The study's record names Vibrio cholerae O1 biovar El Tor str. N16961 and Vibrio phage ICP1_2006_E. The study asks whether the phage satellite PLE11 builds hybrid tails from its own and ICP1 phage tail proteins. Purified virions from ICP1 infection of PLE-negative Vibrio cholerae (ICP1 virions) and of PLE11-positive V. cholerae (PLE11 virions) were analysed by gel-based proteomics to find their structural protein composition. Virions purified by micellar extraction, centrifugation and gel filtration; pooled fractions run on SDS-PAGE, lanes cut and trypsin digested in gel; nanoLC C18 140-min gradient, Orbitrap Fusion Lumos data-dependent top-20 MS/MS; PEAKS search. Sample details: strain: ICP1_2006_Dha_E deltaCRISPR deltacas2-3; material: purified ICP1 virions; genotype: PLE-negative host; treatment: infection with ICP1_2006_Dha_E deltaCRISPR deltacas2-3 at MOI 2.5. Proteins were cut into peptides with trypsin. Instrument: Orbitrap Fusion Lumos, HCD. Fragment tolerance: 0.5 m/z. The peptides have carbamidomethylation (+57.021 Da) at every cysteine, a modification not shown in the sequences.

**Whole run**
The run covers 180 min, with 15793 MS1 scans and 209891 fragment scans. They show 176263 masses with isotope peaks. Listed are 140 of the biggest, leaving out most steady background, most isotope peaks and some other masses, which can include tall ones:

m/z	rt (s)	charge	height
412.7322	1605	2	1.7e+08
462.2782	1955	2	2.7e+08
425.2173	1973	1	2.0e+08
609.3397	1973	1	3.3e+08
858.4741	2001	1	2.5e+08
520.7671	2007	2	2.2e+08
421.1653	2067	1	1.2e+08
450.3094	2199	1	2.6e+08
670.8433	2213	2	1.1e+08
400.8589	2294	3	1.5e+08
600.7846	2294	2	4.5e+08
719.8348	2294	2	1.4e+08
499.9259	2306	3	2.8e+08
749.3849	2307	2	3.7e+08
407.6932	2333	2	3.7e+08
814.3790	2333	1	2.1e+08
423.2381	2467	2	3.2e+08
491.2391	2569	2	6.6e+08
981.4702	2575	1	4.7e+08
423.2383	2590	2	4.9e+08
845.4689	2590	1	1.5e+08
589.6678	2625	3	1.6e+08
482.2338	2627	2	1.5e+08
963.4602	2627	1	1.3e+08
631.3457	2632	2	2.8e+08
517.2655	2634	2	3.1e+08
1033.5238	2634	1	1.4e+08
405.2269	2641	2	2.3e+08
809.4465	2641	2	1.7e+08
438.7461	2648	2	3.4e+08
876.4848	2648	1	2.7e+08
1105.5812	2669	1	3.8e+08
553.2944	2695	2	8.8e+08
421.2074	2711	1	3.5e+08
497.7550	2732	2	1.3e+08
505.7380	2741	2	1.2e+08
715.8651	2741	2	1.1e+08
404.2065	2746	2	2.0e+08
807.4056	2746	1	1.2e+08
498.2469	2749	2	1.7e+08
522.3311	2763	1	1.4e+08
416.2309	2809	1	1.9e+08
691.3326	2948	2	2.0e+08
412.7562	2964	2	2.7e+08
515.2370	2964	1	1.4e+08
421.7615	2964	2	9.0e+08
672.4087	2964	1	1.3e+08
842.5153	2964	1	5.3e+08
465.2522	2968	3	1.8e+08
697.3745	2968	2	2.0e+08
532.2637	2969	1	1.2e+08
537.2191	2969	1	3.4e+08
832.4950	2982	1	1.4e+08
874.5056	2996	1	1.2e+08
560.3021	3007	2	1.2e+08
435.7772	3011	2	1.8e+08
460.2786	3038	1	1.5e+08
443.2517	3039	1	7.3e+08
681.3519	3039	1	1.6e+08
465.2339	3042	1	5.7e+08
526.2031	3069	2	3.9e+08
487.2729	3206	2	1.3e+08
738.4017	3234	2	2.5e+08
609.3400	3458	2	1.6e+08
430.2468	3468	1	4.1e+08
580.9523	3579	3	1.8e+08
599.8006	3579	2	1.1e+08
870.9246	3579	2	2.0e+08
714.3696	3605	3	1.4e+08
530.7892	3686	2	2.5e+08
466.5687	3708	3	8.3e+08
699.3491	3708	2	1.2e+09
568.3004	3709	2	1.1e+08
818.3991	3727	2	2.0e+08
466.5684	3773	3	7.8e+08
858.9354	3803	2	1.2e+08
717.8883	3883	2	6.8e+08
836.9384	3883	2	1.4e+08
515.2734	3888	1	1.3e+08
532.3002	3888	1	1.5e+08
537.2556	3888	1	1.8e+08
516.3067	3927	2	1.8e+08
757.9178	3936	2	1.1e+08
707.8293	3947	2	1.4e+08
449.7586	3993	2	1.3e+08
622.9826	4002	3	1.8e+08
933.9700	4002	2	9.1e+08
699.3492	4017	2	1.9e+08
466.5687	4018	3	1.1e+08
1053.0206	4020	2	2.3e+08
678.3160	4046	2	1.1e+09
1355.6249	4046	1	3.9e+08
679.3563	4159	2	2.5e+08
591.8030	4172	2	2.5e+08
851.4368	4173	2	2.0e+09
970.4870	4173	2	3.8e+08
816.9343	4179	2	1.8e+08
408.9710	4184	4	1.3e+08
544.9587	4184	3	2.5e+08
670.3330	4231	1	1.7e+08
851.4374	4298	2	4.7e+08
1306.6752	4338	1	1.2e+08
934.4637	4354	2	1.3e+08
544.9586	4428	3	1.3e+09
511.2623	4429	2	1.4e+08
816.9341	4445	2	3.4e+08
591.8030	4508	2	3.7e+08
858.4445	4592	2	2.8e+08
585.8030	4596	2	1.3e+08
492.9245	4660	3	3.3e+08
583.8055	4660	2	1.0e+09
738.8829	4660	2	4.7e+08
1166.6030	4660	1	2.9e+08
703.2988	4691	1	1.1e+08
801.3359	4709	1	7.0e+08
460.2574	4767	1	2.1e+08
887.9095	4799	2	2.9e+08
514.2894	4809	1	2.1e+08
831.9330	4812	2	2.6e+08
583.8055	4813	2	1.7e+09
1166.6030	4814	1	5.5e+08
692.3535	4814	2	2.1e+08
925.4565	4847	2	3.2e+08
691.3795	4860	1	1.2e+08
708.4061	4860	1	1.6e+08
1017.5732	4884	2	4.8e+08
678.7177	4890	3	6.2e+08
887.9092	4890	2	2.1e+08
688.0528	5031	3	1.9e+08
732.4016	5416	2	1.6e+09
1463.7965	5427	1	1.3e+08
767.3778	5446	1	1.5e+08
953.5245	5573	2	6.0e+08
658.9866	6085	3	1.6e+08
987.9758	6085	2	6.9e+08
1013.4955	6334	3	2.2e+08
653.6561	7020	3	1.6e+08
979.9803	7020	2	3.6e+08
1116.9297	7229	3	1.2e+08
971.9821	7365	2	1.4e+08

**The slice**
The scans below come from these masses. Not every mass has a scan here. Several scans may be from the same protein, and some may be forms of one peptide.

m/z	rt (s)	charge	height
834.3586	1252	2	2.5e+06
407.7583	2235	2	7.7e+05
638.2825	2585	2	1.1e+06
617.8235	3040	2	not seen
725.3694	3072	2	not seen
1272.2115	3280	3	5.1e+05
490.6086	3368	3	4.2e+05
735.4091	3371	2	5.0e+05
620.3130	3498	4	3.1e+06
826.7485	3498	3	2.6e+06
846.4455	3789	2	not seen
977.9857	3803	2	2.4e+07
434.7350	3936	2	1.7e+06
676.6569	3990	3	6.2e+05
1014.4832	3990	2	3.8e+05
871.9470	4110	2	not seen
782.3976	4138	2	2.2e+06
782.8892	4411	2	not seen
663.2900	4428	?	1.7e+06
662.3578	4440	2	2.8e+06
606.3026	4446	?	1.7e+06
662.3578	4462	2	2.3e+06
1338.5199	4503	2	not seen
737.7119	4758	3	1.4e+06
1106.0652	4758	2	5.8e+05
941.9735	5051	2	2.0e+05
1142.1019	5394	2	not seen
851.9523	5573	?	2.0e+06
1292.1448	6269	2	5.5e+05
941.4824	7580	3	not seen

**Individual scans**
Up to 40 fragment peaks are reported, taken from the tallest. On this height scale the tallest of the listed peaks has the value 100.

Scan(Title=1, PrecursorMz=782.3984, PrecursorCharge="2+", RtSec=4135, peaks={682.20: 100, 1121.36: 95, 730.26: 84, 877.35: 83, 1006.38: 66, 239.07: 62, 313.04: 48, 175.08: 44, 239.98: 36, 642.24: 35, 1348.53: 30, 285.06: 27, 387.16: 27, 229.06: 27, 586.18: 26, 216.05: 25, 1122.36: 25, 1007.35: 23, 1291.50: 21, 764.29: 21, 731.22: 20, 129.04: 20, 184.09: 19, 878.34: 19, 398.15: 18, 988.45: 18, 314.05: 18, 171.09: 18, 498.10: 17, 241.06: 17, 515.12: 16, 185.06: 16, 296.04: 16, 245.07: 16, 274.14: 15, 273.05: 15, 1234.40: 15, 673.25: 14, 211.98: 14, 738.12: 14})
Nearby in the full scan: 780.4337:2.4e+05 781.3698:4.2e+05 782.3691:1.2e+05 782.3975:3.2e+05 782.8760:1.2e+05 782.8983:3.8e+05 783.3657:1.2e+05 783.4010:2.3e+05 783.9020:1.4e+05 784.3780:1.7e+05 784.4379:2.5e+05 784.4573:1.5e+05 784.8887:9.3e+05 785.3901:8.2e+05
Peak identities:
175.08  y1 +R
274.14  y2 +V
387.16  y3 +L
515.12  y4 +Q
586.18  y5 +A
673.25  y6 +S
730.26  y7 +G
877.35  y8 +F
1006.38  y9 +E
1121.36  y10 +D
1234.40  y11 +I
1291.50  y12 +G
1348.53  y13 +G
216.05  b2 +TN
273.05  b3 +G
498.10  y4-NH3
988.45  y9-H2O
313.04  b4-NH3
245.07  a3
731.22  y7 M+1
878.34  y8 M+1
1007.35  y9 M+1
1122.36  y10 M+1
Rank 1: TNGGIDEFGSAQLVR - 0.99

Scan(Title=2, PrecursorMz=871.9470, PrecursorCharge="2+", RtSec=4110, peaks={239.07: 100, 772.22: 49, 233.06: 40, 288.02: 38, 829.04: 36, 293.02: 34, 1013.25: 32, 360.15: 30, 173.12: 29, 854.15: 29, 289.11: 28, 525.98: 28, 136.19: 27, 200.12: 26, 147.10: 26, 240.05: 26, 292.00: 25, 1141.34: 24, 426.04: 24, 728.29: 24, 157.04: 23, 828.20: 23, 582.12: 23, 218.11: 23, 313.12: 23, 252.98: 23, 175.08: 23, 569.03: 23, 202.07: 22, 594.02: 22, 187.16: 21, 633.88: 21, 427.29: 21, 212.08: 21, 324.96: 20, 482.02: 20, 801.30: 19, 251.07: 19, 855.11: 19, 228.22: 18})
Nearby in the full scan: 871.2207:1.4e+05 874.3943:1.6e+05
Peak identities:
147.10  y1 +K
218.11  y2 +A
360.15  y4 +AA
829.04  b7
1013.25  b9 +IA
1141.34  b10 +Q
200.12  y2-H2O
233.06  a2
801.30  y8 or a7
Rank 1: FLSDDHNIAQIEAAAK - 0.90

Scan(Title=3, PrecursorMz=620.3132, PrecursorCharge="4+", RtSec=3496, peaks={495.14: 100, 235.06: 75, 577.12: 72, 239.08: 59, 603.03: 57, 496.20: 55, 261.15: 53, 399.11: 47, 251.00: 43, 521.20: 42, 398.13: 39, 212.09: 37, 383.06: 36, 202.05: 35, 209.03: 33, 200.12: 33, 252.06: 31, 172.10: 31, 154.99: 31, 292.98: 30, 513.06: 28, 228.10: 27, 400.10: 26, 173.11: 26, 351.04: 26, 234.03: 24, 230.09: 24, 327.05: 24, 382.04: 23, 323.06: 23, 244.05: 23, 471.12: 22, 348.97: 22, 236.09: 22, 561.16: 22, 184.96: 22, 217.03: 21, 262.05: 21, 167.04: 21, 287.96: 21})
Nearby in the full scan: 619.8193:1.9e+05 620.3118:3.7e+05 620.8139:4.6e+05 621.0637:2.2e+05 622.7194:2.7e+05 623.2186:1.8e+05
Peak identities:
261.15  y2 +NK
398.13  y3 +H
495.14  y4 +P
172.10  b2 +GN
383.06  b4 +PN
244.05  y2-NH3
Rank 1: GNPNDADKGNIQTVNFANLPHNK - 0.90

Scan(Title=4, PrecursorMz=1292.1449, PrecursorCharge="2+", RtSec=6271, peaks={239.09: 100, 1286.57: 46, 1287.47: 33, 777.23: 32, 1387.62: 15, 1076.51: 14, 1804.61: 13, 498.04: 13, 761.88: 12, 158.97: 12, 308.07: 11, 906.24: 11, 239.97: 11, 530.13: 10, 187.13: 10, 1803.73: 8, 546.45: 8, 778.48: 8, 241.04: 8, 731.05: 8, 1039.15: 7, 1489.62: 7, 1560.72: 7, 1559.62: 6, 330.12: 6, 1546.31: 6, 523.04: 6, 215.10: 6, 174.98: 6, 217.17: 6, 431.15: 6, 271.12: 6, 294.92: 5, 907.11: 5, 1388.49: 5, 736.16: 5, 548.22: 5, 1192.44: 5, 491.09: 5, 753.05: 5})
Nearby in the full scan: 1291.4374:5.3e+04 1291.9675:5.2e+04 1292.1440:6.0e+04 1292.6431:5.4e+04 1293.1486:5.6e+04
Peak identities:
174.98  y1 +R
777.23  y7
906.24  y8 +E
1076.51  y10 +AV
1286.57  y12 +PI
1387.62  y13 +T
1559.62  y15 +AT
1803.73  y17 +ED
215.10  b2 +TI
330.12  b3 +D
431.15  b4 +T
1489.62  b13-H2O
187.13  a2
158.97  imm. W
907.11  y8 M+1
1287.47  y12 M+1
1388.49  y13 M+1
Rank 1: TIDTWYEDATTPIAVEPYGSVVR - 0.99

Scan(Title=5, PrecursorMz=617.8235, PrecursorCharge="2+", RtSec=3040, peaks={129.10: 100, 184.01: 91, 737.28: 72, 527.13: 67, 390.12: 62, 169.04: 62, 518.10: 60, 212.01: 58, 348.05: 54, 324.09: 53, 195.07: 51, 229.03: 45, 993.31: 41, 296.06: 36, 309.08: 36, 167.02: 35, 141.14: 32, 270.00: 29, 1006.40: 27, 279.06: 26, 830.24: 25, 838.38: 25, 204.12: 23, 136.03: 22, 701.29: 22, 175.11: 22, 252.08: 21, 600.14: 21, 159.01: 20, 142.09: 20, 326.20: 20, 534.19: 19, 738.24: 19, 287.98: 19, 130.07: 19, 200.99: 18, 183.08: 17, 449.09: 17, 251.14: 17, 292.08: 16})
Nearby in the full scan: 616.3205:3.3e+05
Peak identities:
204.12  y2 +GK
390.12  y3 +W
527.13  y4 +H
737.28  y6 +PI
838.38  y7 +T
1006.40  y9 +PA
229.03  b2 +NN
326.20  b3 +P
129.10  y1-H2O
212.01  b2-NH3
309.08  b3-NH3
200.99  a2
159.01  imm. W
738.24  y6 M+1
Rank 1: NNPATPIHWGK - 0.99

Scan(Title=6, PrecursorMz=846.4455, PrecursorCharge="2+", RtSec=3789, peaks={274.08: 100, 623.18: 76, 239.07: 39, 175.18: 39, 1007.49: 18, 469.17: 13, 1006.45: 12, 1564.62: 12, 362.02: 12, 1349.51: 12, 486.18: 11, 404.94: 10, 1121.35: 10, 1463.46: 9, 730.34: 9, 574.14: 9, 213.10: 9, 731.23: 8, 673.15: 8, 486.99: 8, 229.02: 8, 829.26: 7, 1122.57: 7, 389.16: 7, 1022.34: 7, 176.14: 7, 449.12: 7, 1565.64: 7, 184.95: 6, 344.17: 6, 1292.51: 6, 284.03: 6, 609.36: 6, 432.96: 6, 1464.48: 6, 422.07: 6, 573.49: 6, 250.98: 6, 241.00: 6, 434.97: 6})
Compared with scan 1, the neutral mass is about 128.09 Da heavier. Shared peaks include that scan's y1, y2, y6, y7, y9 and y10. Moved by the same mass: that scan's b2 to 344.17 (b3 here).
Peak identities:
175.18  y1 +R
274.08  y2 +V
673.15  y6
730.34  y7 +G
1006.45  y9 +EF
1121.35  y10 +D
344.17  b3 +KTN
213.10  b2-NH3
Rank 1: KTNGGIDEFGSAQLVR - 0.90

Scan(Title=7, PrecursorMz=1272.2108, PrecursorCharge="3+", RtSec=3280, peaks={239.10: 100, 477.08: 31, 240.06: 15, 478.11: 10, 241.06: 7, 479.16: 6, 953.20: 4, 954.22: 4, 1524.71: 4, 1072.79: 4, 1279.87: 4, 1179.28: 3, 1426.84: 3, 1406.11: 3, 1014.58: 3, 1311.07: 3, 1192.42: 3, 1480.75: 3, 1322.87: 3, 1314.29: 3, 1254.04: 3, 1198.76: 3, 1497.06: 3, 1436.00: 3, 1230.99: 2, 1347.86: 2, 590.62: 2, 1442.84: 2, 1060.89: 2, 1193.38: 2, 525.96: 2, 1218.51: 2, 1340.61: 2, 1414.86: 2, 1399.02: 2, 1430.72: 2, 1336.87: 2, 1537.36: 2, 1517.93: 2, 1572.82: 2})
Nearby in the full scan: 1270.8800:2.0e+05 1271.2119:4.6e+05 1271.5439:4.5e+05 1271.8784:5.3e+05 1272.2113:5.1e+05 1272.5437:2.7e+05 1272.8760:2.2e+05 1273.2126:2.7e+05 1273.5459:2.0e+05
Peak identities: no ion series assigned
Rank 1: unknown

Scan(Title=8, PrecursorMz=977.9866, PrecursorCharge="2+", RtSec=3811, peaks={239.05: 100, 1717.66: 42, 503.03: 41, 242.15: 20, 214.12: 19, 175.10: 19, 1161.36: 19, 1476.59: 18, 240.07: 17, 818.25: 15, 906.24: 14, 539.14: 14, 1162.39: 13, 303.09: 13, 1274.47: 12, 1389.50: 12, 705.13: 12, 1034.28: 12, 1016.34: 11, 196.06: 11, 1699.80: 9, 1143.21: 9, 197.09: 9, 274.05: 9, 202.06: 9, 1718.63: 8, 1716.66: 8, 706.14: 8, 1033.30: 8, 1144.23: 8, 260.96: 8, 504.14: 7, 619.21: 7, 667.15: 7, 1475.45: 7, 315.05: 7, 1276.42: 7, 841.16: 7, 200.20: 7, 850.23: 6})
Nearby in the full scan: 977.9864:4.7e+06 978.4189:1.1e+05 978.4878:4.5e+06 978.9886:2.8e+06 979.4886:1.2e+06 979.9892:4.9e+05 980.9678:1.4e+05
Peak identities: no ion series assigned
Rank 1: no reliable match

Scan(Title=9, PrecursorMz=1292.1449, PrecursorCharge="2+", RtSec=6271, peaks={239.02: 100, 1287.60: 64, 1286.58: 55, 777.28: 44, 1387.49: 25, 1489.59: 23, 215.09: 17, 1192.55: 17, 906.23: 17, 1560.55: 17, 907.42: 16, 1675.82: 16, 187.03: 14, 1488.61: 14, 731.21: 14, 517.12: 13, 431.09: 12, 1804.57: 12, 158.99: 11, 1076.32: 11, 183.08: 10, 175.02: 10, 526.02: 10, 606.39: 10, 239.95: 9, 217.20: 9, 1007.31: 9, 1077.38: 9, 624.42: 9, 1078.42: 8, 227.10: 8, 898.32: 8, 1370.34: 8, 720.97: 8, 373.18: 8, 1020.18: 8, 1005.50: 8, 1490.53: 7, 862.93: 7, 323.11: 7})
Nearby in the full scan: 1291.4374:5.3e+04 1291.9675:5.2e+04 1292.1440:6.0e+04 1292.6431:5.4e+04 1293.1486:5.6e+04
Same precursor as scan 4 and at about the same time. Recurring here: scan 4's b2, b4, y1, y7, y8, y10, y12 and y13.
Peak identities:
175.02  y1 +R
373.18  y3 +VV
517.12  y5 +GS
777.28  y7 +PY
906.23  y8 +E
1005.50  y9 +V
1076.32  y10 +A
1286.58  y12 +PI
1387.49  y13 +T
1488.61  y14 +T
215.09  b2 +TI
431.09  b4 +DT
1489.59  b13-H2O
1560.55  b14-H2O
187.03  a2
158.99  imm. W
Rank 1: TIDTWYEDATTPIAVEPYGSVVR - 0.99

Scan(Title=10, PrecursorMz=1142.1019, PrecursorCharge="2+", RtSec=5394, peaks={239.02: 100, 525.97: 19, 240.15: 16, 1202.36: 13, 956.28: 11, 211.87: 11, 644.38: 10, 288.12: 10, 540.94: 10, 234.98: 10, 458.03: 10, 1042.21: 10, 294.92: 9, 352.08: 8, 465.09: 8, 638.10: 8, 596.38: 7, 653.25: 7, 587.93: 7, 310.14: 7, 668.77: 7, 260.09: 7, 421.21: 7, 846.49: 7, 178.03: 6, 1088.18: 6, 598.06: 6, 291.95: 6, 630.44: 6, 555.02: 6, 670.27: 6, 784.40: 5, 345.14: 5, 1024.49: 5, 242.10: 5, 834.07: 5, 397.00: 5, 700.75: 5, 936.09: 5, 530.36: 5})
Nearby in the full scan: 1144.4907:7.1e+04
Peak identities:
260.09  y2 +IK
846.49  y7
465.09  b4
956.28  b17^2
242.10  y2-H2O
310.14  b3-H2O
Rank 1: IITHPNFNGNTLDNDIMLIK - 0.60

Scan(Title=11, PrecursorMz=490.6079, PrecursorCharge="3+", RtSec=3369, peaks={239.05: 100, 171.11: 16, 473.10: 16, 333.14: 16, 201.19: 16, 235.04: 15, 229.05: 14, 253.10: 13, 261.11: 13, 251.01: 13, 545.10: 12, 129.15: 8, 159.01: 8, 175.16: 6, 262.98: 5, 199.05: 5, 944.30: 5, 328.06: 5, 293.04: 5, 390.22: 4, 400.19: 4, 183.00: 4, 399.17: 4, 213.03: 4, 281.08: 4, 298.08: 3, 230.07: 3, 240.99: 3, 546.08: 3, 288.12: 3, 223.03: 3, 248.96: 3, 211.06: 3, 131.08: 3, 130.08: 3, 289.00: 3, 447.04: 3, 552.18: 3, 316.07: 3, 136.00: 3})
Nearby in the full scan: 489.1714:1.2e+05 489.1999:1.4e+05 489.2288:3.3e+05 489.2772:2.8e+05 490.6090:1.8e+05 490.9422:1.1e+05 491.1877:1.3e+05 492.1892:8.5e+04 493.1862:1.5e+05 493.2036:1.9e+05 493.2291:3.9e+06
Peak identities:
333.14  y2 +WK
545.10  y4 +PD
944.30  y8
473.10  y8^2
199.05  b2 +VV
328.06  b3 +E
316.07  y2-NH3
171.11  a2
159.01  imm. W
546.08  y4 M+1
Rank 1: VVEVVAAKEPDWK - 0.99

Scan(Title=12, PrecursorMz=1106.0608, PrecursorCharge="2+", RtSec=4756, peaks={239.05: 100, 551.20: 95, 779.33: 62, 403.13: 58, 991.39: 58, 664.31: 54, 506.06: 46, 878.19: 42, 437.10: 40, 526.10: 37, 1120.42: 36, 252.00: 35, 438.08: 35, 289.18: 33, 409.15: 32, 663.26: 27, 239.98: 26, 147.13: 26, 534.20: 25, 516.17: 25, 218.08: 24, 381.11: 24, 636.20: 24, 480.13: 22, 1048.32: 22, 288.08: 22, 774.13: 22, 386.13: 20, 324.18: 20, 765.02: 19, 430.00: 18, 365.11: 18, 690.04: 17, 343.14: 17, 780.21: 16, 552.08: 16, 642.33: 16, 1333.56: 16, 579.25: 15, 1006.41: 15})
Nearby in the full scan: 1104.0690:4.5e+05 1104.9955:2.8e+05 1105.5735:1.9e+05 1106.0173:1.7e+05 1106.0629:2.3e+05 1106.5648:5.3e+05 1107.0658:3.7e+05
Peak identities:
147.13  y1 +K
218.08  y2 +A
289.18  y3 +A
403.13  y4 +N
516.17  y5 +I
663.26  y6 +F
1333.56  y12
437.10  b4
551.20  b5 +N
664.31  b6 +I
779.33  b7 +D
878.19  b8 +V
991.39  b9 +L
1120.42  b10 +E
386.13  y4-NH3
534.20  b5-NH3
409.15  a4
636.20  a6
552.08  b5 M+1
780.21  b7 M+1
Rank 1: LGEHNIDVLEGNEQFINAAK - 0.99

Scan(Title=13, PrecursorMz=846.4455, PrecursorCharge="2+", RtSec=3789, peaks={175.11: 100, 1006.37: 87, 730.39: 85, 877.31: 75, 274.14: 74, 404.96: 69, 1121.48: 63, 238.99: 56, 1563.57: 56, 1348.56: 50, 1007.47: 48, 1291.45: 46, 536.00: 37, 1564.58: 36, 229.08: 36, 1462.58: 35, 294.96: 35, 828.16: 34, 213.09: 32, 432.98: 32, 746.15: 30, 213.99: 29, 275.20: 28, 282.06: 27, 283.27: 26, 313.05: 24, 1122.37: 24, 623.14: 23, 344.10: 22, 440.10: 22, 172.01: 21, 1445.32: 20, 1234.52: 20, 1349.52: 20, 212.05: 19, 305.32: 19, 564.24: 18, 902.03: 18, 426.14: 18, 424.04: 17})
The same precursor as scan 6 and at about the same time. Shared peaks include that scan's b3, y1, y2, y7, y9 and y10.
Peak identities:
175.11  y1 +R
274.14  y2 +V
730.39  y7
877.31  y8 +F
1006.37  y9 +E
1121.48  y10 +D
1234.52  y11 +I
1291.45  y12 +G
1348.56  y13 +G
1462.58  y14 +N
1563.57  y15 +T
344.10  b3 +KTN
212.05  b2-H2O
213.09  b2-NH3
440.10  b5-H2O
1007.47  y9 M+1
1122.37  y10 M+1
1349.52  y13 M+1
1564.58  y15 M+1
Rank 1: KTNGGIDEFGSAQLVR - 0.99

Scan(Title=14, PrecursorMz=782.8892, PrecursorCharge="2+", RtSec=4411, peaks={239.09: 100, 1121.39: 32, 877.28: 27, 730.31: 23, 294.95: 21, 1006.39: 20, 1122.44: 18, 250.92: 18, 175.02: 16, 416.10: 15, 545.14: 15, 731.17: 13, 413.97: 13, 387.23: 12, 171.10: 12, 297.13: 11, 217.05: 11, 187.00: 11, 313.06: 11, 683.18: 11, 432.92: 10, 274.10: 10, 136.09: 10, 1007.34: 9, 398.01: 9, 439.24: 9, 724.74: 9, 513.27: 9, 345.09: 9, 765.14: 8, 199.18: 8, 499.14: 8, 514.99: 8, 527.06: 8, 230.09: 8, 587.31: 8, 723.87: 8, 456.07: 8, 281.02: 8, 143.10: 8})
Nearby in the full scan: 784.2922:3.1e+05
Relative to scan 1, the neutral mass is about 0.98 Da heavier. Recurring here: that scan's y1, y3, y7, y8, y9 and y10.
Peak identities:
175.02  y1 +R
387.23  y3 +LV
730.31  y7
877.28  y8 +F
439.24  y8^2
1006.39  y9 +E
1121.39  y10 +D
217.05  b2 +TN[+0.9840]
199.18  b2-H2O
313.06  b4-H2O
416.10  a5
274.10  y2 or b3
731.17  y7 M+1
1007.34  y9 M+1
1122.44  y10 M+1
Rank 1: TN[+0.9840]GGIDEFGSAQLVR - 0.98

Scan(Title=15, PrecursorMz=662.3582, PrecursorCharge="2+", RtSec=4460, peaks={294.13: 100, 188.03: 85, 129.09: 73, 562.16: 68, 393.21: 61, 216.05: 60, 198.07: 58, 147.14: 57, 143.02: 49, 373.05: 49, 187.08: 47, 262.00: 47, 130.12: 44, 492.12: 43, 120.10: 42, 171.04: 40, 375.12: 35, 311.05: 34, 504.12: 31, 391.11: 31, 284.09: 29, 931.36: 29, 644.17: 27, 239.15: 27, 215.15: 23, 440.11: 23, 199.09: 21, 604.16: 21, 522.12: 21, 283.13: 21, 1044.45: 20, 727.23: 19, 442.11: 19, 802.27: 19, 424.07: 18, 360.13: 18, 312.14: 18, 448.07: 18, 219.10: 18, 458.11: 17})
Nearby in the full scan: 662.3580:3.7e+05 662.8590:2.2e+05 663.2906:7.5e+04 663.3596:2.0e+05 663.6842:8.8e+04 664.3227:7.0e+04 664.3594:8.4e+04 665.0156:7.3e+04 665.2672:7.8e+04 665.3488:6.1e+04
Peak identities:
147.14  y1 +K
294.13  y2 +F
393.21  y3 +V
216.05  b2 +NT
458.11  b4 +LE
931.36  b8
129.09  y1-H2O
375.12  y3-H2O
198.07  b2-H2O
311.05  b3-H2O
440.11  b4-H2O
188.03  a2
120.10  imm. F
Rank 1: NTLENM[+15.9949]IVVFK - 0.99

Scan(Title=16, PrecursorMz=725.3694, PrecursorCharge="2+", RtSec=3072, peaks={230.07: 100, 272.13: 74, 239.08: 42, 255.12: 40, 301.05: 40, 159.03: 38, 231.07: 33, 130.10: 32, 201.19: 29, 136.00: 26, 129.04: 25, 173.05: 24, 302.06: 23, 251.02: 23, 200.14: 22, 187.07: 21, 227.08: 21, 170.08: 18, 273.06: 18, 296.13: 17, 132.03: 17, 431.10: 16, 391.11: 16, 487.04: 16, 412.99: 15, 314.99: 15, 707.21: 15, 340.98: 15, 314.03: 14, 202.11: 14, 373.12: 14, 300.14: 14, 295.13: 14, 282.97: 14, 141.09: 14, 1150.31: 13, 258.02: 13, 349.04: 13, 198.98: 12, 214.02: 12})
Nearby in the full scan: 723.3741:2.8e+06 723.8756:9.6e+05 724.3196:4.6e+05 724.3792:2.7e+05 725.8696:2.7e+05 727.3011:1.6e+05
Peak identities:
391.11  y3 +EDK
1150.31  y10
300.14  b2 +WI
129.04  y1-H2O
130.10  y1-NH3
373.12  y3-H2O
272.13  a2
Rank 1: WIESLSNTKEDK - 0.60

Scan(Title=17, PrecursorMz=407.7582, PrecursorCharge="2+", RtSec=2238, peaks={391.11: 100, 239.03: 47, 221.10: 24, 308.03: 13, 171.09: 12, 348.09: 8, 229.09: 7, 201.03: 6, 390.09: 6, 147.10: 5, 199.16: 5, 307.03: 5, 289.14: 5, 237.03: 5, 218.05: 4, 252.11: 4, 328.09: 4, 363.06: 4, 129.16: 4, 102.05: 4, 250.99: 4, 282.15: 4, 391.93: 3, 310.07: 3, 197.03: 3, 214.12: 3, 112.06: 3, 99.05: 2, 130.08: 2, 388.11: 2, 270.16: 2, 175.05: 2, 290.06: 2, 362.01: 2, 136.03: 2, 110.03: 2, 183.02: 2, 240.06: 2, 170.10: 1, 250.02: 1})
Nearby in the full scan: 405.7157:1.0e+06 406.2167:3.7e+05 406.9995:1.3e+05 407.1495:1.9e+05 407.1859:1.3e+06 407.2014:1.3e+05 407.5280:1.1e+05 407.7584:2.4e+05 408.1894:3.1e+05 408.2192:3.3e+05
Relative to scan 11, the neutral mass is about 655.30 Da lighter. The peaks in common include scan 11's b2 and b3. Moved by the same mass: that scan's y8 to 289.14 (y3 here).
Peak identities:
147.10  y1 +K
218.05  y2 +A
289.14  y3 +A
199.16  b2 +VV
328.09  b3 +E
201.03  y2-NH3
310.07  b3-H2O
171.09  a2
Rank 1: VVEVVAAK - 0.90

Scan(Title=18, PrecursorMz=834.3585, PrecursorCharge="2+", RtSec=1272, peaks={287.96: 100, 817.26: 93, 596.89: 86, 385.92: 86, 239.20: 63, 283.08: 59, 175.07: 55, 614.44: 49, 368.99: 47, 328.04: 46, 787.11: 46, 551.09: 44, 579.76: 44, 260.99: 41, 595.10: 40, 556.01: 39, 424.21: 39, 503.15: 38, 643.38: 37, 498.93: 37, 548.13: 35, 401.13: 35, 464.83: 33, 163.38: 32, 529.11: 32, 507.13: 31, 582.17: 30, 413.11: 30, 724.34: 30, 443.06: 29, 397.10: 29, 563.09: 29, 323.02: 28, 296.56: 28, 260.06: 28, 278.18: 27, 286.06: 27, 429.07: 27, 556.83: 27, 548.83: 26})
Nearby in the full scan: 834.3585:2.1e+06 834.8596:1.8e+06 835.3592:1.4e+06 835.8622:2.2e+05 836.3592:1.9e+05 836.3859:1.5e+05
Peak identities: no ion series assigned
Rank 1: unknown

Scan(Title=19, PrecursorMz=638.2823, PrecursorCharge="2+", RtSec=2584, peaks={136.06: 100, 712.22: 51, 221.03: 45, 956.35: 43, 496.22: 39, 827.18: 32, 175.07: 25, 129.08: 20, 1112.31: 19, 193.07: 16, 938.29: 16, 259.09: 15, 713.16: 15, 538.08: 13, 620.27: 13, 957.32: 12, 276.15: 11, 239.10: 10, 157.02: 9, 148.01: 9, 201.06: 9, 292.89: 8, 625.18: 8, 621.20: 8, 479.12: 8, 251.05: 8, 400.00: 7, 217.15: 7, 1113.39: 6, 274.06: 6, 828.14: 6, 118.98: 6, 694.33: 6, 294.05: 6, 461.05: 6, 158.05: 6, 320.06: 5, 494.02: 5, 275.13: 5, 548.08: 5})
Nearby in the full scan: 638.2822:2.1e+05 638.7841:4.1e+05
Peak identities:
175.07  y1 +R
276.15  y2 +T
496.22  y4 +GY
625.18  y5 +E
712.22  y6 +S
827.18  y7 +D
956.35  y8 +E
1112.31  y10 +GV
221.03  b2 +YG
320.06  b3 +V
157.02  y1-H2O
259.09  y2-NH3
694.33  y6-H2O
938.29  y8-H2O
193.07  a2
713.16  y6 M+1
828.14  y7 M+1
957.32  y8 M+1
1113.39  y10 M+1
Rank 1: YGVEDSEGYTR - 0.99

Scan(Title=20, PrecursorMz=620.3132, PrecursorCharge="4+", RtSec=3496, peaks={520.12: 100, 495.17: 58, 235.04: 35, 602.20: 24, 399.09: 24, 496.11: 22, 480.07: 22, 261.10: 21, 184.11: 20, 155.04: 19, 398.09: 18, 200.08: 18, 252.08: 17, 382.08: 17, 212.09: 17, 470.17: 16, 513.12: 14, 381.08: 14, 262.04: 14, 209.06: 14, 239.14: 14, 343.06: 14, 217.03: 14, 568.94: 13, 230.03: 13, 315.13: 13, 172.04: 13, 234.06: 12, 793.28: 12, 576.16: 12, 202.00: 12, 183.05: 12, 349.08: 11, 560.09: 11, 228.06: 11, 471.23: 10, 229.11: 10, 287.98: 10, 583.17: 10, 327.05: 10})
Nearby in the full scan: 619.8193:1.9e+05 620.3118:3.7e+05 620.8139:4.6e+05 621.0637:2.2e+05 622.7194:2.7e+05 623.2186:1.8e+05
Same precursor as scan 3 and at about the same time. Shared peaks include scan 3's b2, y2, y3 and y4.
Peak identities:
261.10  y2 +NK
398.09  y3 +H
495.17  y4 +P
793.28  y7 +ANL
172.04  b2 +GN
381.08  y3-NH3
155.04  b2-NH3
252.08  b3-NH3
480.07  b5-H2O
496.11  y4 M+1
Rank 1: GNPNDADKGNIQTVNFANLPHNK - 0.90

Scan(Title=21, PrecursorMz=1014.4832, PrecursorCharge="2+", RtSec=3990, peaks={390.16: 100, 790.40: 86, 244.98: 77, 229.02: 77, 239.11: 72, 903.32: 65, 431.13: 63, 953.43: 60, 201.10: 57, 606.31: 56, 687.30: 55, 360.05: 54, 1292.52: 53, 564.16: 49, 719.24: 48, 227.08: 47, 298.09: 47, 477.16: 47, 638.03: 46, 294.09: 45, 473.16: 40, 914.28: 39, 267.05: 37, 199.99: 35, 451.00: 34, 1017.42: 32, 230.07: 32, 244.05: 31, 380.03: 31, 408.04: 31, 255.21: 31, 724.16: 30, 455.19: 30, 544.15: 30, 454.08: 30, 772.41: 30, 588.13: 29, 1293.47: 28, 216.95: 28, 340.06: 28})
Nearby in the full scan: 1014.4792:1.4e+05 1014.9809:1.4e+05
Peak identities:
294.09  y2 +M[+15.9949]K
454.08  y3 +C
638.03  y5 +AL
1017.42  y8 +HEL
229.02  b2 +LD
473.16  b4 +ED
544.15  b5 +A
340.06  b3-H2O
455.19  b4-H2O
201.10  a2
Rank 1: LDEDAQPEIHELALCM[+15.9949]K - 0.90

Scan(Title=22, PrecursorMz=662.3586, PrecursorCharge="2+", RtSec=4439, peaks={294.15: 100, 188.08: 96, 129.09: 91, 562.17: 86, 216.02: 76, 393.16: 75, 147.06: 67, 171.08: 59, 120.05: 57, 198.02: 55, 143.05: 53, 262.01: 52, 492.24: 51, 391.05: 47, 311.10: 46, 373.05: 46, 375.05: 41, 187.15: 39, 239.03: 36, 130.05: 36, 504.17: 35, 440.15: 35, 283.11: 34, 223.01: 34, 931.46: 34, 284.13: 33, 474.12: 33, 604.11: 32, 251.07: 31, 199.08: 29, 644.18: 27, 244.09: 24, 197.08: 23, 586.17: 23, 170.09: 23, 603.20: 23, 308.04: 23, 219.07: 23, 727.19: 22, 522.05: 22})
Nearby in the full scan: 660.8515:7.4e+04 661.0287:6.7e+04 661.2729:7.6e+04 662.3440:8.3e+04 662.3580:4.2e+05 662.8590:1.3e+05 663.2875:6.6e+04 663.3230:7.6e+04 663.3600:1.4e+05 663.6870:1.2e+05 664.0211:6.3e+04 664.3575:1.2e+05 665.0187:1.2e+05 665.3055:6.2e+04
Same precursor as scan 15 and at about the same time. The peaks in common include scan 15's b2, b8, y1, y2 and y3.
Peak identities:
147.06  y1 +K
294.15  y2 +F
393.16  y3 +V
492.24  y4 +V
216.02  b2 +NT
931.46  b8
129.09  y1-H2O
198.02  b2-H2O
311.10  b3-H2O
440.15  b4-H2O
188.08  a2
120.05  imm. F
Rank 1: NTLENM[+15.9949]IVVFK - 0.99

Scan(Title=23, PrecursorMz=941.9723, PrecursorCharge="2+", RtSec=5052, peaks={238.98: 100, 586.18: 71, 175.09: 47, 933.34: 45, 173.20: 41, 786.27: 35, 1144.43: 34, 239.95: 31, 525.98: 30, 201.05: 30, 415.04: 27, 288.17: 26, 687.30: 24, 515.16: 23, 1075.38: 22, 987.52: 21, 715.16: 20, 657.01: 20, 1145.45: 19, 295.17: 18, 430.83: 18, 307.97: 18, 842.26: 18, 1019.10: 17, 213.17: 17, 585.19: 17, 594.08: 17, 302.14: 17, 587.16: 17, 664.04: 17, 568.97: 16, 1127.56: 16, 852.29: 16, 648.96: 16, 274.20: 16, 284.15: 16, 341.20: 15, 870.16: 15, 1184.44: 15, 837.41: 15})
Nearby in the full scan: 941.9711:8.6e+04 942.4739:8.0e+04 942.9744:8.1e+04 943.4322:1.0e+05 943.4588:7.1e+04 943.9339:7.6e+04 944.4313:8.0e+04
Peak identities:
175.09  y1 +R
288.17  y2 +I
515.16  y4 +NL
586.18  y5 +A
687.30  y6 +T
786.27  y7 +V
201.05  b2 +SL
302.14  b3 +T
430.83  b4 +E
284.15  b3-H2O
657.01  b6-H2O
173.20  a2
274.20  a3
587.16  y5 M+1
Rank 1: SLTEEDQM[+15.9949]FVTANLIR - 0.99

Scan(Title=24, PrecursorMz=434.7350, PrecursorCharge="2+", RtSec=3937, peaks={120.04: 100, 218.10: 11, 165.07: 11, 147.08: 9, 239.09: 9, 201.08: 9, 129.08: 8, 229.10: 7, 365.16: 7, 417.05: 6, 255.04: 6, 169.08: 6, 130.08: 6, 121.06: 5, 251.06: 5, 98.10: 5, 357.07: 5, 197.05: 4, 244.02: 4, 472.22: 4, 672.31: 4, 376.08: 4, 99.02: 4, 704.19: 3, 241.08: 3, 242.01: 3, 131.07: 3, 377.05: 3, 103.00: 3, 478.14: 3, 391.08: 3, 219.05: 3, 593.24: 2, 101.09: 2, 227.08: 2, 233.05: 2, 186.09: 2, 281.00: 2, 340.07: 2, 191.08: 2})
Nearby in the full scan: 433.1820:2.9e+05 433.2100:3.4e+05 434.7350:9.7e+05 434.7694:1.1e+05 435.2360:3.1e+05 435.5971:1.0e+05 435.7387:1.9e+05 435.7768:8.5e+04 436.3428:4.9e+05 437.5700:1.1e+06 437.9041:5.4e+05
Peak identities:
147.08  y1 +K
218.10  y2 +A
365.16  y3 +F
478.14  y4 +L
593.24  y5 +D
391.08  b3 +FQD
129.08  y1-H2O
201.08  y2-NH3
Rank 1: FQDLFAK - 0.80

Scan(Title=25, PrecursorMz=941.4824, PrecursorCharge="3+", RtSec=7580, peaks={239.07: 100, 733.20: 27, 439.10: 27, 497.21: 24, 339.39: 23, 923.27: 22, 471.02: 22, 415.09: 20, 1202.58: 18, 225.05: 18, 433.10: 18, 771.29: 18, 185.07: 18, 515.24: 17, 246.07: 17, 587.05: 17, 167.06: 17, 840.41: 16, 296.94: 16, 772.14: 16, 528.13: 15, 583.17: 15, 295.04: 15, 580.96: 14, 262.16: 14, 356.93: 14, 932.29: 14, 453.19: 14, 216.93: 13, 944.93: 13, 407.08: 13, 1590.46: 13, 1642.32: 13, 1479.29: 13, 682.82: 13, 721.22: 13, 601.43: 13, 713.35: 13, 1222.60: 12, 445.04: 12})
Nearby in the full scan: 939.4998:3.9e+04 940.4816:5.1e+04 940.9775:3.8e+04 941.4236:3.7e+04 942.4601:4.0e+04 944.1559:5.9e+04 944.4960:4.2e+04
Peak identities:
246.07  y2 +VK
601.43  y5 +NIQ
239.07  y6^3 or b8^3
Rank 1: N[+0.9840]GSVVQAGEFDAKTGIQFEELNIQVK - 0.25; VMKGAATTAAQQSPVGYAGYNENLKPR - 0.10

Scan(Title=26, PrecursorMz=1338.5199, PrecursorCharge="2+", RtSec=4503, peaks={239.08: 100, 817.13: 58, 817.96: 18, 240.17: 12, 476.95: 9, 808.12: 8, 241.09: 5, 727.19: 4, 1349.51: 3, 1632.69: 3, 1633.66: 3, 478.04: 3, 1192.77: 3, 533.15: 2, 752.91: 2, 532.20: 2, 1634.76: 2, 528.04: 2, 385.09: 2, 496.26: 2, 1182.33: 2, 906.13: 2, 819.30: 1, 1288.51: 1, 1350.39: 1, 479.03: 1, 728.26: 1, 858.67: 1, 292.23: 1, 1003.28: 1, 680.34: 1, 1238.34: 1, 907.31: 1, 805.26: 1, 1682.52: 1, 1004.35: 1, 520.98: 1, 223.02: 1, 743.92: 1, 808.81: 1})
Peak identities: no ion series assigned
Rank 1: no reliable match

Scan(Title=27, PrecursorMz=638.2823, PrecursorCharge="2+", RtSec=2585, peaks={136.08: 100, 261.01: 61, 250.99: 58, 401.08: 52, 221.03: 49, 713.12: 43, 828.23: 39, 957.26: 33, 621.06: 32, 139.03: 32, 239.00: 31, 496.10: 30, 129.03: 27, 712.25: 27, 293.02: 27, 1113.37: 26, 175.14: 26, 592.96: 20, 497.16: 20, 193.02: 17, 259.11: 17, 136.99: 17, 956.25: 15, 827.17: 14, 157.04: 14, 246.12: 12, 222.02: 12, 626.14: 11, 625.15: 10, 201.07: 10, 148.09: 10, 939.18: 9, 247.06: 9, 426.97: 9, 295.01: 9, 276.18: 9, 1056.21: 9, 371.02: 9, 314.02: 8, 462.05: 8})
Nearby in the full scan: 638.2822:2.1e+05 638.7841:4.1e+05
Same precursor as scan 19 and at about the same time. The peaks in common include that scan's b2, y1, y2, y4, y5, y6, y7 and y8.
Peak identities:
175.14  y1 +R
276.18  y2 +T
496.10  y4 +GY
625.15  y5 +E
712.25  y6 +S
827.17  y7 +D
956.25  y8 +E
221.03  b2 +YG
157.04  y1-H2O
259.11  y2-NH3
939.18  y8-NH3
193.02  a2
Rank 1: YGVEDSEGYTR - 0.99

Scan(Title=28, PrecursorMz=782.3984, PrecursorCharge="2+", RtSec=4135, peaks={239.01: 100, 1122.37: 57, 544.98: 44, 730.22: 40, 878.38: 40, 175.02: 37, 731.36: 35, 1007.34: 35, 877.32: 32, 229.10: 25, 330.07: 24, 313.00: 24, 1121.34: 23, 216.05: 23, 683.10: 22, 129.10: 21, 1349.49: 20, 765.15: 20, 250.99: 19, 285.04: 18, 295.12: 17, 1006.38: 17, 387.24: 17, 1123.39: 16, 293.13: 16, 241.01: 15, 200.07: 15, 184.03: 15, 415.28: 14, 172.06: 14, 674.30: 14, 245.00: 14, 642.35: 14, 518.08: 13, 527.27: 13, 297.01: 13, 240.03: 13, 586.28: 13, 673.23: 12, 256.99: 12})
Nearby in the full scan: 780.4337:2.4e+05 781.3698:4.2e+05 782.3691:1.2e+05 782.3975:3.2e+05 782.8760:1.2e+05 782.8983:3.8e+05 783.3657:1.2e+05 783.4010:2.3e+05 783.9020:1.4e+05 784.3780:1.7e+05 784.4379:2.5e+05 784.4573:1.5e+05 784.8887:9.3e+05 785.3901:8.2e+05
Same precursor as scan 1 and at about the same time. The peaks in common include scan 1's y1, y3, y5, y6, y7, y8, y9 and y10.
Peak identities:
175.02  y1 +R
387.24  y3 +LV
586.28  y5 +AQ
673.23  y6 +S
730.22  y7 +G
877.32  y8 +F
1006.38  y9 +E
1121.34  y10 +D
216.05  b2 +TN
330.07  b4 +GG
256.99  y2-NH3
313.00  b4-NH3
245.00  a3
415.28  a5
Rank 1: TNGGIDEFGSAQLVR - 0.99

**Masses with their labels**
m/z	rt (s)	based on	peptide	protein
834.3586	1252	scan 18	unknown	-
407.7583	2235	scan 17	VVEVVAAK	ORF120
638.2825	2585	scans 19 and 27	YGVEDSEGYTR	ORF193
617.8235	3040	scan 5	NNPATPIHWGK	ORF193
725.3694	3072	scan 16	WIESLSNTKEDK (uncertain)	ORF120, if the peptide is right
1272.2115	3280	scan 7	unknown	-
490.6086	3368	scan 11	VVEVVAAKEPDWK	ORF120
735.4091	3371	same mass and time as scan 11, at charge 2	VVEVVAAKEPDWK	ORF120
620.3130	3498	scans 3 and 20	GNPNDADKGNIQTVNFANLPHNK	Uncharacterized protein (A0ACD6B8J4)
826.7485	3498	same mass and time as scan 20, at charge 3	GNPNDADKGNIQTVNFANLPHNK	Uncharacterized protein (A0ACD6B8J4)
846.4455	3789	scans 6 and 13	KTNGGIDEFGSAQLVR	ORF120
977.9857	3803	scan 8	unknown	-
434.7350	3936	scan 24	FQDLFAK (uncertain)	gpmI, if the peptide is right
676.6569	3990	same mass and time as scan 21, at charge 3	LDEDAQPEIHELALCM[+15.9949]K	ORF193
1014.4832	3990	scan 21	LDEDAQPEIHELALCM[+15.9949]K	ORF193
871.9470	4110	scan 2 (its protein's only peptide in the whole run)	FLSDDHNIAQIEAAAK	gmhA (rests on one peptide)
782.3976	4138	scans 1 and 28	TNGGIDEFGSAQLVR	ORF120
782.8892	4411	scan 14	TN[+0.9840]GGIDEFGSAQLVR	ORF120
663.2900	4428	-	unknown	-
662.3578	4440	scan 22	NTLENM[+15.9949]IVVFK	ORF120
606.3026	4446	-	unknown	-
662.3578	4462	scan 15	NTLENM[+15.9949]IVVFK	ORF120
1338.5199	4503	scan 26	unknown	-
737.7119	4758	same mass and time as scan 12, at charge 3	LGEHNIDVLEGNEQFINAAK	Trypsin (P00761) of Sus scrofa, a contaminant
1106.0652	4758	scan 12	LGEHNIDVLEGNEQFINAAK	Trypsin (P00761) of Sus scrofa, a contaminant
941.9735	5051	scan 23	SLTEEDQM[+15.9949]FVTANLIR	Uncharacterized protein (A0ACD6B8J4)
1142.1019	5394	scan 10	IITHPNFNGNTLDNDIMLIK (uncertain)	Trypsin (P00761) of Sus scrofa, a contaminant, if the peptide is right
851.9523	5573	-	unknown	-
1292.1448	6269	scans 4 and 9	TIDTWYEDATTPIAVEPYGSVVR	Uncharacterized protein (A0ACD6B8J4)
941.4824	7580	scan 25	N[+0.9840]GSVVQAGEFDAKTGIQFEELNIQVK (only a guess)	Flagellar hook-associated protein FlgL (Q9KQ17), if the peptide is right

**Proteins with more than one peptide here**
- Scans 1, 6, 11, 13, 14, 15, 17, 22 and 28: 5 peptides of Uncharacterized protein ORF120 (ORF120, F1D1E3, Vibrio phage ICP1). These scans cover residues 19-34, 129-141 and 172-182 of its 188 residues. Scan 16 may belong here too.
- Scans 3, 4, 9, 20 and 23: 3 peptides of Uncharacterized protein (TUST1-10_00440, A0ACD6B8J4, Vibrio phage ICP1_2004_A). These scans cover residues 52-74, 235-257 and 282-297 of its 306 residues.
- Scans 5, 19, 21 and 27: 3 peptides of Putative thymidylate synthase (ORF193, F1D1L7, Vibrio phage ICP1). These scans cover residues 70-80, 160-176 and 208-218 of its 321 residues.